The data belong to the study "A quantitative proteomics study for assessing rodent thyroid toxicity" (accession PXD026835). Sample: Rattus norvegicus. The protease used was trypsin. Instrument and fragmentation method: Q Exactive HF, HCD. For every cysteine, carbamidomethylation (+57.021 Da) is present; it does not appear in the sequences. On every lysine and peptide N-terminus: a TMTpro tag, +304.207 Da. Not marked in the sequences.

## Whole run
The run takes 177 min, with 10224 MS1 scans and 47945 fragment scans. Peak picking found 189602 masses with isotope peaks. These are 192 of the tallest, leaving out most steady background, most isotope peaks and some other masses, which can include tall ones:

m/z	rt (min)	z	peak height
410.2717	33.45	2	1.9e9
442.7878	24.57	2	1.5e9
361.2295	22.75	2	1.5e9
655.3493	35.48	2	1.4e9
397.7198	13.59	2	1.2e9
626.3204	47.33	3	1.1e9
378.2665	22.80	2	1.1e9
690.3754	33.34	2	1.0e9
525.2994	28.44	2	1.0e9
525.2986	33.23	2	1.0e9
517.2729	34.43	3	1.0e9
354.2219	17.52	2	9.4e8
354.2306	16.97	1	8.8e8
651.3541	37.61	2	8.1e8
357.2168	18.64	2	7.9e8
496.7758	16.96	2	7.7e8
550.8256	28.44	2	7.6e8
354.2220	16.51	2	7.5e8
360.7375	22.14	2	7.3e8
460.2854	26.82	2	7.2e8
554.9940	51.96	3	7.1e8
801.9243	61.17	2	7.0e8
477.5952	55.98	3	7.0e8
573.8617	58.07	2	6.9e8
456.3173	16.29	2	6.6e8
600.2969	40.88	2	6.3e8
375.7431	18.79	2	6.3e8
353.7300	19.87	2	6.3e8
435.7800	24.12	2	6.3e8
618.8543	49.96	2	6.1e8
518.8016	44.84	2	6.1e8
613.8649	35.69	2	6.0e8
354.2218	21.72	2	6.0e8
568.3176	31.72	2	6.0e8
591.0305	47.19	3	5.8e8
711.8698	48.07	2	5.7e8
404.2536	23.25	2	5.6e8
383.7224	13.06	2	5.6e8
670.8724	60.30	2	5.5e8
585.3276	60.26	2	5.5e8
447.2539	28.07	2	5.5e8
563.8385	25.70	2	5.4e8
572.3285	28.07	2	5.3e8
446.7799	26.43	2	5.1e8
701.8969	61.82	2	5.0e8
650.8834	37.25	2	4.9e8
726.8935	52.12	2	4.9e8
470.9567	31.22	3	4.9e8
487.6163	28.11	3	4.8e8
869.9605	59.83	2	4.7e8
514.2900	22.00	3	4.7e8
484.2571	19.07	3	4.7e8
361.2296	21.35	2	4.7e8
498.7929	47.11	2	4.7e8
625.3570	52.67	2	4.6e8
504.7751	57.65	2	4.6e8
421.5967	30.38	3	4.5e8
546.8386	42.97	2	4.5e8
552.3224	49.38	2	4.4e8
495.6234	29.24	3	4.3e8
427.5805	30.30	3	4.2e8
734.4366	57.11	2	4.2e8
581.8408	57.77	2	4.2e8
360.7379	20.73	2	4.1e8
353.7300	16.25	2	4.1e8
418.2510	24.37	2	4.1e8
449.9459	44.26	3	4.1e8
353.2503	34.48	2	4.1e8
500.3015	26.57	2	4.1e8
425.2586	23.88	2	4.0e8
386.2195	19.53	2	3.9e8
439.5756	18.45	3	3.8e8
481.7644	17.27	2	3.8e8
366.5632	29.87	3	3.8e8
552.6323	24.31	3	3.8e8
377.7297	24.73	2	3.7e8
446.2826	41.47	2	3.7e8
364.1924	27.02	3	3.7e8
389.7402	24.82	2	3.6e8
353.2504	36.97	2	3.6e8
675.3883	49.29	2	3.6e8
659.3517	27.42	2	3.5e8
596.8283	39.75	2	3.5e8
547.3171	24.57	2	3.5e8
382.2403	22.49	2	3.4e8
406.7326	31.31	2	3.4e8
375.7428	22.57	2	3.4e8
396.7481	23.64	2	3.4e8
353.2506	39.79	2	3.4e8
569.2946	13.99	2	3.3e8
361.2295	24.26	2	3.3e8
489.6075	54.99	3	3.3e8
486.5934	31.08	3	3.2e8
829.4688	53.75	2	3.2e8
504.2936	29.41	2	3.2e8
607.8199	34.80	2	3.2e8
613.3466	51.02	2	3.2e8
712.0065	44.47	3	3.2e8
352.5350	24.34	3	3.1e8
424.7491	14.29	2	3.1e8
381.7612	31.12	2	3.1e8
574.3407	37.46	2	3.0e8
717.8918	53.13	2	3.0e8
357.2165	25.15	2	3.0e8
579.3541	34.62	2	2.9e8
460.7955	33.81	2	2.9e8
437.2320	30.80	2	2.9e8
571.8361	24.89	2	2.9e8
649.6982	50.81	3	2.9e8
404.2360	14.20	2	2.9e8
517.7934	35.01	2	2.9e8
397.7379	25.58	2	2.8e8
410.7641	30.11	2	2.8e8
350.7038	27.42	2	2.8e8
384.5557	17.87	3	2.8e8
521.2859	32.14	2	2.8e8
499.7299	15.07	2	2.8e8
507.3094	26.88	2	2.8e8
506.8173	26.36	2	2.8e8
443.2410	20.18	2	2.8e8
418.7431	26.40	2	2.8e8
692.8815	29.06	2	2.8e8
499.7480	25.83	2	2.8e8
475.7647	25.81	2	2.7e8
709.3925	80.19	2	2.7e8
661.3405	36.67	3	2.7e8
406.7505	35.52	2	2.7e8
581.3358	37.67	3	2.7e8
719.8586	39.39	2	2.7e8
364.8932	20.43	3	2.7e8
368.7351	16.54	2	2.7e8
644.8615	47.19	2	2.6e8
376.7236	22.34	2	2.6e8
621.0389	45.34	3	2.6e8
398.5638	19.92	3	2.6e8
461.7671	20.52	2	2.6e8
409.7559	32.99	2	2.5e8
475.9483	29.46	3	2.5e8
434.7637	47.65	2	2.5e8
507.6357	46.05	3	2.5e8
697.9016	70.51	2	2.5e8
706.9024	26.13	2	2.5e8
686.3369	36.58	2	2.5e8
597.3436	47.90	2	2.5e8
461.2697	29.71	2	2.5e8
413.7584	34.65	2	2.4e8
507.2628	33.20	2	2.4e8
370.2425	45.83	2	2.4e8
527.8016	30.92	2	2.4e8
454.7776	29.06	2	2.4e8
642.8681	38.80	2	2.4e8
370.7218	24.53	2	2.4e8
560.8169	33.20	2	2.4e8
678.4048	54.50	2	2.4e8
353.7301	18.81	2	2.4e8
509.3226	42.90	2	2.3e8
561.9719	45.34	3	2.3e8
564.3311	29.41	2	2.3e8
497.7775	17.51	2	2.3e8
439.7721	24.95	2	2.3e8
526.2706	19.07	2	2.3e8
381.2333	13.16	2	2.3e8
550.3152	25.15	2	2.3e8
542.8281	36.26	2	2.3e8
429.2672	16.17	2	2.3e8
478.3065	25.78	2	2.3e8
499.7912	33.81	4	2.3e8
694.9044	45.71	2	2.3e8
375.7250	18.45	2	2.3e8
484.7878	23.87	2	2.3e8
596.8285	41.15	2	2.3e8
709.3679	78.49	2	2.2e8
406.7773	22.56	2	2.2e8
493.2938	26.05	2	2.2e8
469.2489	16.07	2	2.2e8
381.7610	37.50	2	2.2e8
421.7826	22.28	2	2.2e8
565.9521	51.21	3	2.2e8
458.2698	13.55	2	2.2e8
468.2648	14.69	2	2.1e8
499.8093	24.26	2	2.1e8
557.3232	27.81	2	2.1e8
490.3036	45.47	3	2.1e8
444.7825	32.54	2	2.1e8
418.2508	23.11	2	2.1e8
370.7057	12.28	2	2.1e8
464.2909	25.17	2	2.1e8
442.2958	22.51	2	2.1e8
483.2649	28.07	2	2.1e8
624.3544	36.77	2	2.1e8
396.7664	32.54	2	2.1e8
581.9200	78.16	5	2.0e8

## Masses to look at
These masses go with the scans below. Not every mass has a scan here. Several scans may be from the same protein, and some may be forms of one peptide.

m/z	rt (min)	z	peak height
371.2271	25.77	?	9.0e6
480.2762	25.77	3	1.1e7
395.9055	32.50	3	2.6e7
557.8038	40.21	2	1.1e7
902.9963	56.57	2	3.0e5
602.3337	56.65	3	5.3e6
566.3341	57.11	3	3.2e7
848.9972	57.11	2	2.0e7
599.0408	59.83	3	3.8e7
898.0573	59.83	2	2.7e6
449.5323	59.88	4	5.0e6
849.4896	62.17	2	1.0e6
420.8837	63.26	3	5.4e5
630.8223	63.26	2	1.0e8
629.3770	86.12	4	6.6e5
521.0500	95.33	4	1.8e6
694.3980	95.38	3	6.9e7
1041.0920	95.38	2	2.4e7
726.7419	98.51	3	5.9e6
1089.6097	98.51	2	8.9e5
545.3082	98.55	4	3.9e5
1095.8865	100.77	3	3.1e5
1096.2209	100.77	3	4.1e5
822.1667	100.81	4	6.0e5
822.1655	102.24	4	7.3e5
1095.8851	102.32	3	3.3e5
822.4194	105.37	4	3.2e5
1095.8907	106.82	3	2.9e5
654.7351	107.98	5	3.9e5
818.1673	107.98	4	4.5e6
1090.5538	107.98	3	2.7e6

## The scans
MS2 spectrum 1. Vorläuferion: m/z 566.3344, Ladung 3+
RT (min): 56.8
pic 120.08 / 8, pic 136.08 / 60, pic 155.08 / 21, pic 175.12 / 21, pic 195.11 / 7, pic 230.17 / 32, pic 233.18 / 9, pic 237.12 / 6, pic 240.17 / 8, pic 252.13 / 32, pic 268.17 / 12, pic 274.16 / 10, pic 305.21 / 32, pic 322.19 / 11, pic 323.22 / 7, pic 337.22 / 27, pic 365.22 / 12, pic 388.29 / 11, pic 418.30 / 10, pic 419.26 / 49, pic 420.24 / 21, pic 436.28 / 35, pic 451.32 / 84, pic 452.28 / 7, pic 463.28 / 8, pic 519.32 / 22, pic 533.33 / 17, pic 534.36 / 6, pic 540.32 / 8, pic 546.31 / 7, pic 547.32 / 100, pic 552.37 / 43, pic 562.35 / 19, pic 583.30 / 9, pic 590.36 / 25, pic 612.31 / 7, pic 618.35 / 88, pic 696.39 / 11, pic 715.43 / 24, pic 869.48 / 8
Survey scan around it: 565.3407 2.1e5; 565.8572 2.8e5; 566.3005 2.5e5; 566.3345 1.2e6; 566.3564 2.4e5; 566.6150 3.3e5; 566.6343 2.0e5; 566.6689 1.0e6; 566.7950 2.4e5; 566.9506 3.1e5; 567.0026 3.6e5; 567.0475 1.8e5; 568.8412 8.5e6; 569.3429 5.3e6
Suggested sequence: NQAPPGLYTK [99%]
Source protein: Argininosuccinate synthase (Ass1, P09034)
Fragment annotation:
m/z 547.32: b2
m/z 618.35: b3
m/z 451.32: y1
m/z 136.08: imm. Y
m/z 419.26: b1
m/z 552.37: y2
m/z 305.21: intact tag
m/z 252.13: int(PPG)
m/z 590.36: a3
m/z 715.43: y3
m/z 519.32: a2
m/z 155.08: int(PG)
m/z 268.17: int(PGL)
m/z 365.22: int(PPGL)
m/z 540.32: y7(2+)
m/z 869.48: b6
m/z 195.11: int(PP)
m/z 534.36: y2-H2O

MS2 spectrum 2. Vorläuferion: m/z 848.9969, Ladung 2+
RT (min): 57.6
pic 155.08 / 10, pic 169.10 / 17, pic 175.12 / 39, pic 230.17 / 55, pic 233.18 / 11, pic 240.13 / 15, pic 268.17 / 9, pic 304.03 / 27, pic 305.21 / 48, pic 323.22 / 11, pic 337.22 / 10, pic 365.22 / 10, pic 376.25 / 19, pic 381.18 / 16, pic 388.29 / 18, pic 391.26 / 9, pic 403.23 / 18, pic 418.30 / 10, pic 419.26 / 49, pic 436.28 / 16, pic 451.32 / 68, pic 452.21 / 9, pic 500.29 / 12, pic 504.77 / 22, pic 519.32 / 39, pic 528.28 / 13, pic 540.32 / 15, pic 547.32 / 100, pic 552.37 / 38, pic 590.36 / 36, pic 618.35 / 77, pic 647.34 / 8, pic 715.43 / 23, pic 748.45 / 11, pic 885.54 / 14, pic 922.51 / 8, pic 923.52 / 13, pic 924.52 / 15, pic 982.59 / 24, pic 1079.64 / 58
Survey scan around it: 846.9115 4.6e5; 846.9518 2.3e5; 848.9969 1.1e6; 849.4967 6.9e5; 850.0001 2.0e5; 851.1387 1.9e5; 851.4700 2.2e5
Same neutral mass as scan 1, in a different charge state. Shared peaks include that scan's b1, b2, b3, y1, y2, y3 and y7(2+).
Suggested sequence: NQAPPGLYTK [99%]
Source protein: Argininosuccinate synthase (Ass1, P09034)
Fragment annotation:
m/z 547.32: b2
m/z 618.35: b3
m/z 451.32: y1
m/z 1079.64: y7
m/z 419.26: b1
m/z 305.21: intact tag
m/z 519.32: a2
m/z 552.37: y2
m/z 590.36: a3
m/z 982.59: y6
m/z 715.43: y3
m/z 169.10: int(AP)
m/z 540.32: y7(2+)
m/z 885.54: y5
m/z 528.28: int(PPGLY)
m/z 155.08: int(PG)
m/z 365.22: int(PPGL)
m/z 268.17: int(PGL)
m/z 391.26: a1

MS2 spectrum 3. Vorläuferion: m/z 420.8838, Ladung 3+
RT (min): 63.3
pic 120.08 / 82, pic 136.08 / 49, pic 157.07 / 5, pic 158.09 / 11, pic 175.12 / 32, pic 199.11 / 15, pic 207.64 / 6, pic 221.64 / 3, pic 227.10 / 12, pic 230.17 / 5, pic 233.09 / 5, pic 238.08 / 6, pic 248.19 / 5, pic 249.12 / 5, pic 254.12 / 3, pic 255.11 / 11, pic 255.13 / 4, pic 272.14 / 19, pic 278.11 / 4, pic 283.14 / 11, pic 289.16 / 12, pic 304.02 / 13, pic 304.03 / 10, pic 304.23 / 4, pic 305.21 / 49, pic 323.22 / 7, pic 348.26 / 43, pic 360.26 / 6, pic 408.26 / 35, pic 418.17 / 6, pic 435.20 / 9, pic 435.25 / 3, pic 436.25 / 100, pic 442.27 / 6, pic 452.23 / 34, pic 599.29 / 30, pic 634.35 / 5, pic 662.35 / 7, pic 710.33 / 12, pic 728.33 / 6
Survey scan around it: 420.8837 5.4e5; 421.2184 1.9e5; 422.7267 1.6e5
Suggested sequence: MPEFYNR [99%]
Source protein: Argininosuccinate synthase (Ass1, P09034)
Fragment annotation:
m/z 436.25: b1
m/z 120.08: imm. F
m/z 305.21: intact tag
m/z 136.08: imm. Y
m/z 408.26: a1
m/z 452.23: y3
m/z 175.12: y1
m/z 599.29: y4
m/z 272.14: y2-NH3
m/z 199.11: int(PE-CO)
m/z 710.33: y5-H2O
m/z 289.16: y2
m/z 227.10: int(PE)
m/z 158.09: y1-NH3
m/z 435.20: y3-NH3
m/z 662.35: b3
m/z 728.33: y5
m/z 634.35: a3
m/z 278.11: int(YN)

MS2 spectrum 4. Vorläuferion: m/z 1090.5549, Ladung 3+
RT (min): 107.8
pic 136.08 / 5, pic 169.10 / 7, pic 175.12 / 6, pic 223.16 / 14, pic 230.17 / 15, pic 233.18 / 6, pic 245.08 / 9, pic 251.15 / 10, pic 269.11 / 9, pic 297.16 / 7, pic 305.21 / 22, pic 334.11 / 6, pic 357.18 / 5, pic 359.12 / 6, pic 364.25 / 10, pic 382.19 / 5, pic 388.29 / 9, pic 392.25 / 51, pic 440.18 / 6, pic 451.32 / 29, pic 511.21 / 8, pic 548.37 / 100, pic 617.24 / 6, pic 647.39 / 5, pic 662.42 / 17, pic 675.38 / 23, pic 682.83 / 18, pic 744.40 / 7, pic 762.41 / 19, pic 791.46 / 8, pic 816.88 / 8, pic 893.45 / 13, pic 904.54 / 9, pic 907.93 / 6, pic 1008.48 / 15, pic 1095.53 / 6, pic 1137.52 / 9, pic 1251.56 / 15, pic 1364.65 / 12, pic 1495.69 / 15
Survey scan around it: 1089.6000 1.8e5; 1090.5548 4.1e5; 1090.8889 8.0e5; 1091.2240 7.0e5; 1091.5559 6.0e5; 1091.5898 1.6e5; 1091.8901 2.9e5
Suggested sequence: SPWSMDENLMHISYEAGILENPK [99%]
Source protein: Argininosuccinate synthase (Ass1, P09034)
Fragment annotation:
m/z 548.37: y2
m/z 392.25: b1
m/z 451.32: y1
m/z 675.38: b3
m/z 305.21: intact tag
m/z 762.41: b4
m/z 662.42: y3
m/z 1251.56: b8
m/z 1495.69: b10
m/z 1008.48: b6
m/z 223.16: int(HI-CO)
m/z 893.45: b5
m/z 1364.65: b9
m/z 364.25: a1
m/z 251.15: int(HI)
m/z 904.54: y5
m/z 1137.52: b7
m/z 245.08: int(DE)
m/z 269.11: int(MH)
m/z 816.88: b11(2+)
m/z 791.46: y4
m/z 744.40: b4-H2O
m/z 359.12: int(DEN)
m/z 617.24: int(PWSMD)
m/z 334.11: int(SMD)
m/z 907.93: b13-H2O(2+)
m/z 136.08: imm. Y
m/z 647.39: a3
m/z 357.18: int(ENL)
m/z 382.19: int(LMH)

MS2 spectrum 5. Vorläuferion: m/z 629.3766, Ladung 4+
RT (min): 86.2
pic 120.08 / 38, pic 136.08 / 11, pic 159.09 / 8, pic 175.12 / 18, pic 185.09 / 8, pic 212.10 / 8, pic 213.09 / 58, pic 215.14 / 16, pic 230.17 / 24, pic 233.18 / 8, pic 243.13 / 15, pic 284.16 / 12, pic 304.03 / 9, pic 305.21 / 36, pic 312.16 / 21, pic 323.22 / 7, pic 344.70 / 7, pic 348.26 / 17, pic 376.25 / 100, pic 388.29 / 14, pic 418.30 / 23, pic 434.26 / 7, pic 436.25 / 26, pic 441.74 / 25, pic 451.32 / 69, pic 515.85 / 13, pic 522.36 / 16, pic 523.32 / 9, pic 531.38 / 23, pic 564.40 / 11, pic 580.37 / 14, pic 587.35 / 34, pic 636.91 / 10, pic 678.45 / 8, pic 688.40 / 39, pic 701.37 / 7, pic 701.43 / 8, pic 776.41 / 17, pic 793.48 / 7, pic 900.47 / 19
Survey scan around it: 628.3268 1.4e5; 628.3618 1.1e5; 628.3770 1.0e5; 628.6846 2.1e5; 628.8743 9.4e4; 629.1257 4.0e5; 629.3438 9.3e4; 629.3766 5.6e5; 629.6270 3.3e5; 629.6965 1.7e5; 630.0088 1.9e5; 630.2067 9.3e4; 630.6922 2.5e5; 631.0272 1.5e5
Suggested sequence: APNTPDVLEIEFKK at M+1 [99%]
Source protein: Argininosuccinate synthase (Ass1, P09034)
Fragment annotation:
m/z 376.25: b1
m/z 451.32: y1
m/z 213.09: int(PD)
m/z 688.40: b4
m/z 120.08: imm. F
m/z 305.21: intact tag
m/z 587.35: b3
m/z 312.16: int(PDV)
m/z 900.47: b6
m/z 348.26: a1
m/z 215.14: int(LE-CO)
m/z 243.13: int(LE)
m/z 580.37: y4(2+)
m/z 515.85: y3(2+)
m/z 636.91: y5(2+)
m/z 185.09: int(PD-CO)
m/z 701.43: y6(2+)
m/z 212.10: int(PN)

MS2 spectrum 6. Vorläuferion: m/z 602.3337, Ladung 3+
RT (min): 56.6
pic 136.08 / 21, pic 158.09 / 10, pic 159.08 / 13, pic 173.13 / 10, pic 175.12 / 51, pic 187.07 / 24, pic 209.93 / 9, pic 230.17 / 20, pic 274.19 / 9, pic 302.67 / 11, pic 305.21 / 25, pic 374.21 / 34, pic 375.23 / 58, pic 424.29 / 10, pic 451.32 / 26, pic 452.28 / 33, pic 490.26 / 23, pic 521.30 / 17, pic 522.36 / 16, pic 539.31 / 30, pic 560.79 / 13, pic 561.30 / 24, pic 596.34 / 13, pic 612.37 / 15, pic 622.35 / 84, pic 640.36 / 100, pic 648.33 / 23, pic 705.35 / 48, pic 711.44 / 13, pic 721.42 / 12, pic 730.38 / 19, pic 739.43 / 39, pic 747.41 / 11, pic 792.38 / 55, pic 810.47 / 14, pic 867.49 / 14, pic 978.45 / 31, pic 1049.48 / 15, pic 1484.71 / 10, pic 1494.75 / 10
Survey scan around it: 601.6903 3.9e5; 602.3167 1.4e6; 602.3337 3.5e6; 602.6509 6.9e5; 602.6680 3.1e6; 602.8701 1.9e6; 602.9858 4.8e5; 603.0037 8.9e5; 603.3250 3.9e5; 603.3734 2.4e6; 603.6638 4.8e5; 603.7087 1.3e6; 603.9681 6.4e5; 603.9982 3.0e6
Suggested sequence: GRNDLMEYAK [90%]
Source protein: Argininosuccinate synthase (Ass1, P09034)
Fragment annotation:
m/z 374.21: b4(2+)
m/z 451.32: y1
m/z 305.21: intact tag
m/z 136.08: imm. Y
m/z 730.38: b4-NH3
m/z 522.36: y2
m/z 560.79: b7(2+)
m/z 747.41: b4

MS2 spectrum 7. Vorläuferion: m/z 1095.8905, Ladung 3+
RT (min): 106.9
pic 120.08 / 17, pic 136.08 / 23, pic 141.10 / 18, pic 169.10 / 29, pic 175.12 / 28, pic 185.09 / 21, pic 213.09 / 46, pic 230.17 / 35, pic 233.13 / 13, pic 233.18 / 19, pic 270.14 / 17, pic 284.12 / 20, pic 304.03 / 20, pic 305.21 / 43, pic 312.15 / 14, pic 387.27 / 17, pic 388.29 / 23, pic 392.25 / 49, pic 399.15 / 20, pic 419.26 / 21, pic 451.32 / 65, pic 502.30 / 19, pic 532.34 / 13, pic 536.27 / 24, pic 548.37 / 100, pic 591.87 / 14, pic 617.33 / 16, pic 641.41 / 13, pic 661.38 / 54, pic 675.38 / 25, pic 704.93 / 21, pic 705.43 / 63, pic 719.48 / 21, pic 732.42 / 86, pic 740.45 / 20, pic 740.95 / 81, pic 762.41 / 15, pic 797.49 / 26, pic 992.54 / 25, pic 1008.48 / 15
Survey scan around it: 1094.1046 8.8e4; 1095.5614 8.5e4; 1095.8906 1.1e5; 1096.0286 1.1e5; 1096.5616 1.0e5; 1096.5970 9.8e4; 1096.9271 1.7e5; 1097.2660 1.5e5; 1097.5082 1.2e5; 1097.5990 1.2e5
Against scan 4, this peptide measures about 16.01 Da heavier. Recurring here: that scan's b1, b3, b4, b6, y1 and y2.
Suggested sequence: SPWSMDENLM(ox)HISYEAGILENPK [85%]; or something unlisted [15%]
Source protein: Argininosuccinate synthase (Ass1, P09034)
Fragment annotation:
m/z 548.37: y2
m/z 451.32: y1
m/z 392.25: b1
m/z 305.21: intact tag
m/z 675.38: b3
m/z 136.08: imm. Y
m/z 762.41: b4
m/z 1008.48: b6

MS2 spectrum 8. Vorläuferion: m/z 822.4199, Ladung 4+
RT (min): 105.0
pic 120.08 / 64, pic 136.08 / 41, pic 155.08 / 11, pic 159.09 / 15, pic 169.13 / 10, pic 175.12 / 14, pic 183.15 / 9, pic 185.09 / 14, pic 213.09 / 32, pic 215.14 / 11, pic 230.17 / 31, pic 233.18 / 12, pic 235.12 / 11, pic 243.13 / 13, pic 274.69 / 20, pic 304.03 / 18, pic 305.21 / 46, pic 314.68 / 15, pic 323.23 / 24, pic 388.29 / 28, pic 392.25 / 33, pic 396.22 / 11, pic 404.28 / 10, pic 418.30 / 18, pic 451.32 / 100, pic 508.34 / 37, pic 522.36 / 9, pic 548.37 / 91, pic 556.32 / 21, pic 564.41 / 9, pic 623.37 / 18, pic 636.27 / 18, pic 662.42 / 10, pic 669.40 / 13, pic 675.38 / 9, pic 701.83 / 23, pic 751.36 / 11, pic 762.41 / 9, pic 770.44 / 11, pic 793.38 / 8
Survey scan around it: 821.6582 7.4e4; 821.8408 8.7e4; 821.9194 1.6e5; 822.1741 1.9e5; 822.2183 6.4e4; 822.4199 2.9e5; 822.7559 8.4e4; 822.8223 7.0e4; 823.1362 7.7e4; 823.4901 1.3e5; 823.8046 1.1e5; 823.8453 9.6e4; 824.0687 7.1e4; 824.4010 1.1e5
Suggested sequence: SPWSM(ox)DENLMHISYEAGILENPK at M+1 [50%]; or SPWSMDENLM(ox)HISYEAGILENPK at M+1 [20%]; or something unlisted [30%]
The fragments leave the site open.
Source protein: Argininosuccinate synthase (Ass1, P09034), if the peptide is right
Fragment annotation (first sequence):
m/z 451.32: y1
m/z 548.37: y2
m/z 305.21: intact tag
m/z 136.08: imm. Y
m/z 392.25: b1
m/z 274.69: y2(2+)
m/z 159.09: imm. W
m/z 662.42: y3
m/z 762.41: b4
m/z 675.38: b3

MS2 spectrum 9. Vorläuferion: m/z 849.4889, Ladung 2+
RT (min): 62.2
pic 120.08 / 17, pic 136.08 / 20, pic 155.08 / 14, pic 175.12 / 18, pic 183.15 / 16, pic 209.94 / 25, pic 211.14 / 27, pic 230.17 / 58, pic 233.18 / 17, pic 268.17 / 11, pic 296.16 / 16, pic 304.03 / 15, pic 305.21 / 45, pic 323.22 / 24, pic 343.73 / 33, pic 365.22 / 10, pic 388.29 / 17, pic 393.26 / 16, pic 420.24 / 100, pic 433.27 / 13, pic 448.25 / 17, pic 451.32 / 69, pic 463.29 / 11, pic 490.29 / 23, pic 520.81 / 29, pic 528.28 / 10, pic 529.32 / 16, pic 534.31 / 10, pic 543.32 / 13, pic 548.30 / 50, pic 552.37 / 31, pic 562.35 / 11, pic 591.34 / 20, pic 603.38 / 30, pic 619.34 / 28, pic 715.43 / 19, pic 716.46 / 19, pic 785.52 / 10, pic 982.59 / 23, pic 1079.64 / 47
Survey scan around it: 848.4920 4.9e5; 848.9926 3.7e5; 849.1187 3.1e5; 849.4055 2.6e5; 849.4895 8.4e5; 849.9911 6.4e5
Compared with scan 1, the neutral mass is about 0.98 Da heavier. Shared peaks include scan 1's y1, y2 and y3. Moved by the same mass: that scan's b1 to 420.24, b2 to 548.30, b3 to 619.34.
Suggested sequence: N(deam)QAPPGLYTK [99%]
Source protein: Argininosuccinate synthase (Ass1, P09034)
Fragment annotation:
m/z 420.24: b1
m/z 451.32: y1
m/z 548.30: b2
m/z 1079.64: y7
m/z 305.21: intact tag
m/z 552.37: y2
m/z 619.34: b3
m/z 982.59: y6
m/z 591.34: a3
m/z 136.08: imm. Y
m/z 715.43: y3
m/z 155.08: int(PG)
m/z 268.17: int(PGL)
m/z 528.28: int(PPGLY)
m/z 365.22: int(PPGL)

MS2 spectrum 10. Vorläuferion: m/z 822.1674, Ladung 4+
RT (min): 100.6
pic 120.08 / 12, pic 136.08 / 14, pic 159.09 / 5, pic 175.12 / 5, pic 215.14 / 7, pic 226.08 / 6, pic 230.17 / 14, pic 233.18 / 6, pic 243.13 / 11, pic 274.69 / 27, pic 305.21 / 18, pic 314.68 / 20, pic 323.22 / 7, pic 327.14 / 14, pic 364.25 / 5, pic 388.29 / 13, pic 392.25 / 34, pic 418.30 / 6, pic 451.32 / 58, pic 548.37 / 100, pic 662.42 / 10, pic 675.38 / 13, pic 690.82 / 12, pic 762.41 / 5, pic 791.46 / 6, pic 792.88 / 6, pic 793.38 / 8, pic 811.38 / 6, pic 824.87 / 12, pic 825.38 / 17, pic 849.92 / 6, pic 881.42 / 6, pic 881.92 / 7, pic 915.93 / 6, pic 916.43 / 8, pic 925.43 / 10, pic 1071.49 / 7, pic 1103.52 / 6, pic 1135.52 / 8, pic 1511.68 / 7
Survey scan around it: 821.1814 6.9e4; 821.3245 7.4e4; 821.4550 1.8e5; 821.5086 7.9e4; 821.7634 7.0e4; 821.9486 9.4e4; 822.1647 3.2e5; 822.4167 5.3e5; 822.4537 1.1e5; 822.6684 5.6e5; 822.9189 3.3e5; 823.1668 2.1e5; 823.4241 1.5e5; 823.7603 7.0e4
Same neutral mass as scan 7, in a different charge state, but 6 min earlier. A modification may sit on another residue here, which would move the fragments between the two sites. The peaks in common include scan 7's b1, b3, b4, y1 and y2.
Suggested sequence: SPWSM(ox)DENLMHISYEAGILENPK [85%]; or something unlisted [15%]
Source protein: Argininosuccinate synthase (Ass1, P09034)
Fragment annotation:
m/z 548.37: y2
m/z 451.32: y1
m/z 392.25: b1
m/z 274.69: y2(2+)
m/z 305.21: intact tag
m/z 825.38: b11(2+) 13C
m/z 136.08: imm. Y
m/z 675.38: b3
m/z 824.87: b11(2+)
m/z 243.13: int(LE)
m/z 662.42: y3
m/z 916.43: b13-H2O(2+) 13C
m/z 881.92: b12(2+) 13C
m/z 215.14: int(LE-CO)
m/z 1511.68: b10
m/z 915.93: b13-H2O(2+)
m/z 881.42: b12(2+)
m/z 791.46: y4
m/z 159.09: imm. W
m/z 762.41: b4
m/z 364.25: a1

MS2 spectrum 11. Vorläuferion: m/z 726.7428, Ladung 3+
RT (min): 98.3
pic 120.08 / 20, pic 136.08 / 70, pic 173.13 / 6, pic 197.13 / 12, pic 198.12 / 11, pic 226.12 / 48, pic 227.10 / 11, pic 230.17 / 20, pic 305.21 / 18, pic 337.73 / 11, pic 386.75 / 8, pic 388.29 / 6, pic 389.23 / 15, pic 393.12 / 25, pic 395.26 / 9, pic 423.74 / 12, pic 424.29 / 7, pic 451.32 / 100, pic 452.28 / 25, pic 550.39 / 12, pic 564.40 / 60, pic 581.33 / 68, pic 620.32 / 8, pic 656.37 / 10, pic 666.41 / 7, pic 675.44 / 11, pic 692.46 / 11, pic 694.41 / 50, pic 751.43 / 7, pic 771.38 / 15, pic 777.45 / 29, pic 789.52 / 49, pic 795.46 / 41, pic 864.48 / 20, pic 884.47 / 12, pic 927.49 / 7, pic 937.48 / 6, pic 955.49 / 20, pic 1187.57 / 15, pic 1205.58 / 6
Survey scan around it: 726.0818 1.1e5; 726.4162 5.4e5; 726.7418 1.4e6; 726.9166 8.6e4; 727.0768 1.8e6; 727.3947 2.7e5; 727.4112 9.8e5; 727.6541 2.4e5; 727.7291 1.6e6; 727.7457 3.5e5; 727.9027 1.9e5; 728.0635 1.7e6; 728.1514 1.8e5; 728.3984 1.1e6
Suggested sequence: FELTCYSLAPQIK [99%]
Source protein: Argininosuccinate synthase (Ass1, P09034)
Fragment annotation:
m/z 451.32: y1
m/z 136.08: imm. Y
m/z 581.33: b2
m/z 564.40: y2
m/z 694.41: b3
m/z 789.52: y4
m/z 226.12: int(PQ)
m/z 795.46: b4
m/z 777.45: b4-H2O
m/z 452.28: b1
m/z 120.08: imm. F
m/z 955.49: b5
m/z 305.21: intact tag
m/z 1187.57: b7-H2O
m/z 675.44: y3-NH3
m/z 692.46: y3
m/z 198.12: int(PQ-CO)
m/z 395.26: y4(2+)
m/z 386.75: y4-NH3(2+)
m/z 666.41: a3
m/z 424.29: a1
m/z 927.49: a5
m/z 937.48: b5-H2O
m/z 1205.58: b7

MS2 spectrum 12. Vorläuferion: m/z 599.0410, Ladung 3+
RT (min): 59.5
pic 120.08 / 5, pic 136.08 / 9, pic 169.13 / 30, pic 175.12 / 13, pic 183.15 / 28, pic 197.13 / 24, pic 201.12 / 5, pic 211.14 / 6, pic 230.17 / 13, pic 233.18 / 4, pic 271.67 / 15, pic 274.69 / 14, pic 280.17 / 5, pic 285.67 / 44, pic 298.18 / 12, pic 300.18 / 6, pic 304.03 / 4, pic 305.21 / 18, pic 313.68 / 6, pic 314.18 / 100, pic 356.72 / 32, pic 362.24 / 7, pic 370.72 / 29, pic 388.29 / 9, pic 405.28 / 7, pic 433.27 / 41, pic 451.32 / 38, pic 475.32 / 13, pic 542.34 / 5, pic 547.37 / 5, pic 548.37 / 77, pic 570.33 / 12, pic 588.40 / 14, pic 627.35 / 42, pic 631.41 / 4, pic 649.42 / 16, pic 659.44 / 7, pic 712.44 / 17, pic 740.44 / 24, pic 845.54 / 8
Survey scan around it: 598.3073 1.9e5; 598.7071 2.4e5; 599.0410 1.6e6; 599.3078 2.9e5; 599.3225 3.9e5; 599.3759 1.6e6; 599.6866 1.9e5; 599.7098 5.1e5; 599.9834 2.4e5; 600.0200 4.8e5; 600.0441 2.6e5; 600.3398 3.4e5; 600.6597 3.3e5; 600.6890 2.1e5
Suggested sequence: QHGIPIPVTPK [99%]
Source protein: Argininosuccinate synthase (Ass1, P09034)
Fragment annotation:
m/z 314.18: b3(2+)
m/z 548.37: y2
m/z 285.67: b2(2+)
m/z 627.35: b3
m/z 433.27: b1
m/z 451.32: y1
m/z 169.13: int(PV-CO)
m/z 370.72: b4(2+)
m/z 183.15: int(IP-CO)
m/z 740.44: b4
m/z 197.13: int(PV)
m/z 305.21: intact tag
m/z 712.44: a4
m/z 649.42: y3
m/z 274.69: y2(2+)
m/z 298.18: int(PVT)
m/z 570.33: b2
m/z 845.54: y5
m/z 405.28: a1
m/z 211.14: int(IP)
m/z 201.12: int(VT)
m/z 542.34: a2
m/z 280.17: int(PVT-H2O)
m/z 631.41: y3-H2O

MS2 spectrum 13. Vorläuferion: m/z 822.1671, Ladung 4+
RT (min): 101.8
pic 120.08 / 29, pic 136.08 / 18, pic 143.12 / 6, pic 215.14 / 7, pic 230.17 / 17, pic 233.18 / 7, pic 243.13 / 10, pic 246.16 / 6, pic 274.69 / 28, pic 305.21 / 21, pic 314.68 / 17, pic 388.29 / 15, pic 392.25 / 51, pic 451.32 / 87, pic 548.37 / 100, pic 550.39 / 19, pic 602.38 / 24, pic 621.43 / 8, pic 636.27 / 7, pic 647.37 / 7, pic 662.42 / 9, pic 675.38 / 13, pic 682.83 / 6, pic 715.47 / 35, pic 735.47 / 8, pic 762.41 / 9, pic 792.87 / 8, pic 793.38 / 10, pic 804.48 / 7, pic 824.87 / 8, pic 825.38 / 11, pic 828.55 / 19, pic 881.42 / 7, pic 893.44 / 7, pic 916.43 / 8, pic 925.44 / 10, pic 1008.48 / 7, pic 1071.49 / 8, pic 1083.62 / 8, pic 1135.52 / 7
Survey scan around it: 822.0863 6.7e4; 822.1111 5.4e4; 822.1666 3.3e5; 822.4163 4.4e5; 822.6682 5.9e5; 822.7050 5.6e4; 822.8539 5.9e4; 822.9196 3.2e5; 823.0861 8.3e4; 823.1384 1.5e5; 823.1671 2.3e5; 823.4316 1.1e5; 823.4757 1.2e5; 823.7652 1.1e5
Same precursor as scan 10. A modification may sit on another residue here, which would move the fragments between the two sites. The peaks in common include scan 10's b3, b4, b11(2+), b12(2+), y1, y2, y2(2+) and y3.
Suggested sequence: SPWSMDENLM(ox)HISYEAGILENPK [90%]
Source protein: Argininosuccinate synthase (Ass1, P09034)
Fragment annotation:
m/z 548.37: y2
m/z 451.32: y1
m/z 392.25: b1
m/z 274.69: y2(2+)
m/z 305.21: intact tag
m/z 136.08: imm. Y
m/z 675.38: b3
m/z 825.38: b11(2+) 13C
m/z 243.13: int(LE)
m/z 662.42: y3
m/z 762.41: b4
m/z 824.87: b11(2+)
m/z 1008.48: b6
m/z 215.14: int(LE-CO)
m/z 881.42: b12(2+)

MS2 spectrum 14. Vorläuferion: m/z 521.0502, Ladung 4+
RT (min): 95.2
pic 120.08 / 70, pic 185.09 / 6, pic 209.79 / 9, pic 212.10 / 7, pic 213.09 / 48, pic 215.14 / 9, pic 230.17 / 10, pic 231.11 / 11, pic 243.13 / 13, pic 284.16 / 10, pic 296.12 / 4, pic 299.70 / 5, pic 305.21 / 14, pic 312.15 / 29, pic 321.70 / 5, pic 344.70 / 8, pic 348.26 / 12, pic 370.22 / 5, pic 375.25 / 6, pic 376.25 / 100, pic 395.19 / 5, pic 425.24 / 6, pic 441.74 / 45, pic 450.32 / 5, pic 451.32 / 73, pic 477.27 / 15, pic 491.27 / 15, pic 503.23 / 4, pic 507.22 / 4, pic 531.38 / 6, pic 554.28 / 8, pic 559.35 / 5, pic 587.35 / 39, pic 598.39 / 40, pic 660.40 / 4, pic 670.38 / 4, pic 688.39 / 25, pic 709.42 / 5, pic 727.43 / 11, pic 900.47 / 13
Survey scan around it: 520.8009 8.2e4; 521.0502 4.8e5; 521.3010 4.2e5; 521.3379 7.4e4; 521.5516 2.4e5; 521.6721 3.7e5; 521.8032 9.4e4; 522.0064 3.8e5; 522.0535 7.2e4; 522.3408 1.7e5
Suggested sequence: APNTPDVLEIEFK [99%]
Source protein: Argininosuccinate synthase (Ass1, P09034)
Fragment annotation:
m/z 376.25: b1
m/z 451.32: y1
m/z 120.08: imm. F
m/z 213.09: int(PD)
m/z 598.39: y2
m/z 587.35: b3
m/z 312.15: int(PDV)
m/z 688.39: b4
m/z 305.21: intact tag
m/z 243.13: int(LE)
m/z 900.47: b6
m/z 348.26: a1
m/z 727.43: y3
m/z 215.14: int(LE-CO)
m/z 554.28: int(PDVLE)
m/z 212.10: int(PN)
m/z 425.24: int(PDVL)
m/z 185.09: int(PD-CO)
m/z 709.42: y3-H2O
m/z 299.70: y2(2+)
m/z 559.35: a3
m/z 670.38: b4-H2O
m/z 660.40: a4

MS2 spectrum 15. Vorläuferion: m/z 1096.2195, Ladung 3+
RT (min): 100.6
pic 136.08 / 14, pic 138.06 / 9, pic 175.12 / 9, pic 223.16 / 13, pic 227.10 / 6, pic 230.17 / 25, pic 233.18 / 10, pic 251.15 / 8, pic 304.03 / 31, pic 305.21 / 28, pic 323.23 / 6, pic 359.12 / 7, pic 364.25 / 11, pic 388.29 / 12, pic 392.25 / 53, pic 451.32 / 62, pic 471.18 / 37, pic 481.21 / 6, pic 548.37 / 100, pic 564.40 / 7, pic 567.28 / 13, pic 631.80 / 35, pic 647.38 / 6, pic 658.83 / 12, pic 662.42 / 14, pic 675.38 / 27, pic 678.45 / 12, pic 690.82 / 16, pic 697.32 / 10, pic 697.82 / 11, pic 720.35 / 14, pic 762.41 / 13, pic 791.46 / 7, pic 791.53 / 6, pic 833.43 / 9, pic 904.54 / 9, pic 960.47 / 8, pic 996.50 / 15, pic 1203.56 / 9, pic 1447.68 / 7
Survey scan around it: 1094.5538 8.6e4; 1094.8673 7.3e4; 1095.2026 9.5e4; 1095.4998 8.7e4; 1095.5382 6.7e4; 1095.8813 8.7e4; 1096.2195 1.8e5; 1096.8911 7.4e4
Suggested sequence: SPWSM(ox)DENLMHISYEAGILENPK at M+1 [85%]; or SPWSMDENLM(ox)HISYEAGILENPK at M+1 [5%]
The fragments leave the site open.
Source protein: Argininosuccinate synthase (Ass1, P09034)
Fragment annotation (first sequence):
m/z 548.37: y2
m/z 451.32: y1
m/z 392.25: b1
m/z 305.21: intact tag
m/z 675.38: b3
m/z 136.08: imm. Y
m/z 662.42: y3
m/z 762.41: b4
m/z 223.16: int(HI-CO)
m/z 364.25: a1
m/z 1203.56: b8-CH4SO
m/z 904.54: y5
m/z 960.47: b6-CH4SO
m/z 251.15: int(HI)
m/z 791.46: y4
m/z 1447.68: b10-CH4SO
m/z 359.12: int(DEN)
m/z 647.38: a3

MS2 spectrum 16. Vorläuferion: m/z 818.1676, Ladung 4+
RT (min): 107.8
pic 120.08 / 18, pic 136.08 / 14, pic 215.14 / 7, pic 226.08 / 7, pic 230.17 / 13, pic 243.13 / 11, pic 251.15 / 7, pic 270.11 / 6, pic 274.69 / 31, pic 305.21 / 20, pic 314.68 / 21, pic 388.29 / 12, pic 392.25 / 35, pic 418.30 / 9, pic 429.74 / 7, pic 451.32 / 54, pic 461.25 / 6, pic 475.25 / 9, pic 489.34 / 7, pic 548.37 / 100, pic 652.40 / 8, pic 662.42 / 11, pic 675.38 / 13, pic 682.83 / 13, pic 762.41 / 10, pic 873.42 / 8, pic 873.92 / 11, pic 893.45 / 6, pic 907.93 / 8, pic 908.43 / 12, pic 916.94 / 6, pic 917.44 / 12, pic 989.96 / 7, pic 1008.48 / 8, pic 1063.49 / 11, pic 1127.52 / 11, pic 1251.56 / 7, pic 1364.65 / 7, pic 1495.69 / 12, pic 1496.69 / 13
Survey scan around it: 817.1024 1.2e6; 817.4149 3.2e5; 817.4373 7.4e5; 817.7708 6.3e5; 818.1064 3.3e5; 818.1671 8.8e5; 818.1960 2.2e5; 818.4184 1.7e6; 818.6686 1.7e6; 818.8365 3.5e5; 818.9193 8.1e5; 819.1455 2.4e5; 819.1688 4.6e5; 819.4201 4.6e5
Same neutral mass as scan 4, at another charge and at about the same time. The peaks in common include that scan's b5, b6, b8, b9, b10, y1, y2 and y3.
Suggested sequence: SPWSMDENLMHISYEAGILENPK [99%]
Source protein: Argininosuccinate synthase (Ass1, P09034)
Fragment annotation:
m/z 548.37: y2
m/z 451.32: y1
m/z 392.25: b1
m/z 274.69: y2(2+)
m/z 305.21: intact tag
m/z 136.08: imm. Y
m/z 675.38: b3
m/z 1496.69: b10 13C
m/z 917.44: b13(2+) 13C
m/z 1495.69: b10
m/z 908.43: b13-H2O(2+) 13C
m/z 662.42: y3
m/z 243.13: int(LE)
m/z 873.92: b12(2+) 13C
m/z 762.41: b4
m/z 907.93: b13-H2O(2+)
m/z 1008.48: b6
m/z 873.42: b12(2+)
m/z 989.96: b14-NH3(2+)
m/z 1364.65: b9
m/z 251.15: int(HI)
m/z 1251.56: b8
m/z 215.14: int(LE-CO)
m/z 893.45: b5
m/z 916.94: b13(2+)

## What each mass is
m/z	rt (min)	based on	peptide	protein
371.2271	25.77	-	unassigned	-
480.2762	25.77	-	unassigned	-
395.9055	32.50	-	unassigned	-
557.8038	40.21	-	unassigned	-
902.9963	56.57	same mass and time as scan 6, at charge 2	GRNDLMEYAK	Ass1
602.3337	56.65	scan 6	GRNDLMEYAK	Ass1
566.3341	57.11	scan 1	NQAPPGLYTK	Ass1
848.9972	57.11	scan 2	NQAPPGLYTK	Ass1
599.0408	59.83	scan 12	QHGIPIPVTPK	Ass1
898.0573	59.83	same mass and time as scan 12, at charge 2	QHGIPIPVTPK	Ass1
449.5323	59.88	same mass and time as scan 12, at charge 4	QHGIPIPVTPK	Ass1
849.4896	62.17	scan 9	N(deam)QAPPGLYTK	Ass1
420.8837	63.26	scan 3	MPEFYNR	Ass1
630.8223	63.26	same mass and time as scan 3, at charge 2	MPEFYNR	Ass1
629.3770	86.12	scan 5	APNTPDVLEIEFKK at M+1	Ass1
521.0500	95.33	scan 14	APNTPDVLEIEFK	Ass1
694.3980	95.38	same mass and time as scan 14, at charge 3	APNTPDVLEIEFK	Ass1
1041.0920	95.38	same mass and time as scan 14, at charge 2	APNTPDVLEIEFK	Ass1
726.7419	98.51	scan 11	FELTCYSLAPQIK	Ass1
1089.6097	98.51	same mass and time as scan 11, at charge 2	FELTCYSLAPQIK	Ass1
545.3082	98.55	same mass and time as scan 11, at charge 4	FELTCYSLAPQIK	Ass1
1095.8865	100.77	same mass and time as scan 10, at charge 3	SPWSM(ox)DENLMHISYEAGILENPK	Ass1
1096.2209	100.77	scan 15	SPWSM(ox)DENLMHISYEAGILENPK at M+1 (site uncertain)	Ass1
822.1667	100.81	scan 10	SPWSM(ox)DENLMHISYEAGILENPK	Ass1
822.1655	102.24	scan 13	SPWSMDENLM(ox)HISYEAGILENPK	Ass1
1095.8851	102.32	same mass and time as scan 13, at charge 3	SPWSMDENLM(ox)HISYEAGILENPK	Ass1
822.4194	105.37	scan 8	SPWSM(ox)DENLMHISYEAGILENPK at M+1 (only a guess)	Ass1, if the peptide is right
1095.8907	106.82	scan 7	SPWSMDENLM(ox)HISYEAGILENPK	Ass1
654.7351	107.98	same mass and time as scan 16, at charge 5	SPWSMDENLMHISYEAGILENPK	Ass1
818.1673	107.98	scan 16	SPWSMDENLMHISYEAGILENPK	Ass1
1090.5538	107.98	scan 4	SPWSMDENLMHISYEAGILENPK	Ass1

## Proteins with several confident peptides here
- Scans 1, 2, 3, 4, 5, 6, 7, 9, 10, 11, 12, 13, 14, 15 and 16: 8 peptides of Argininosuccinate synthase (Ass1, P09034). These scans cover residues 128-140, 147-153, 156-209 and 216-229 of its 412 residues. Scan 8 may belong here too.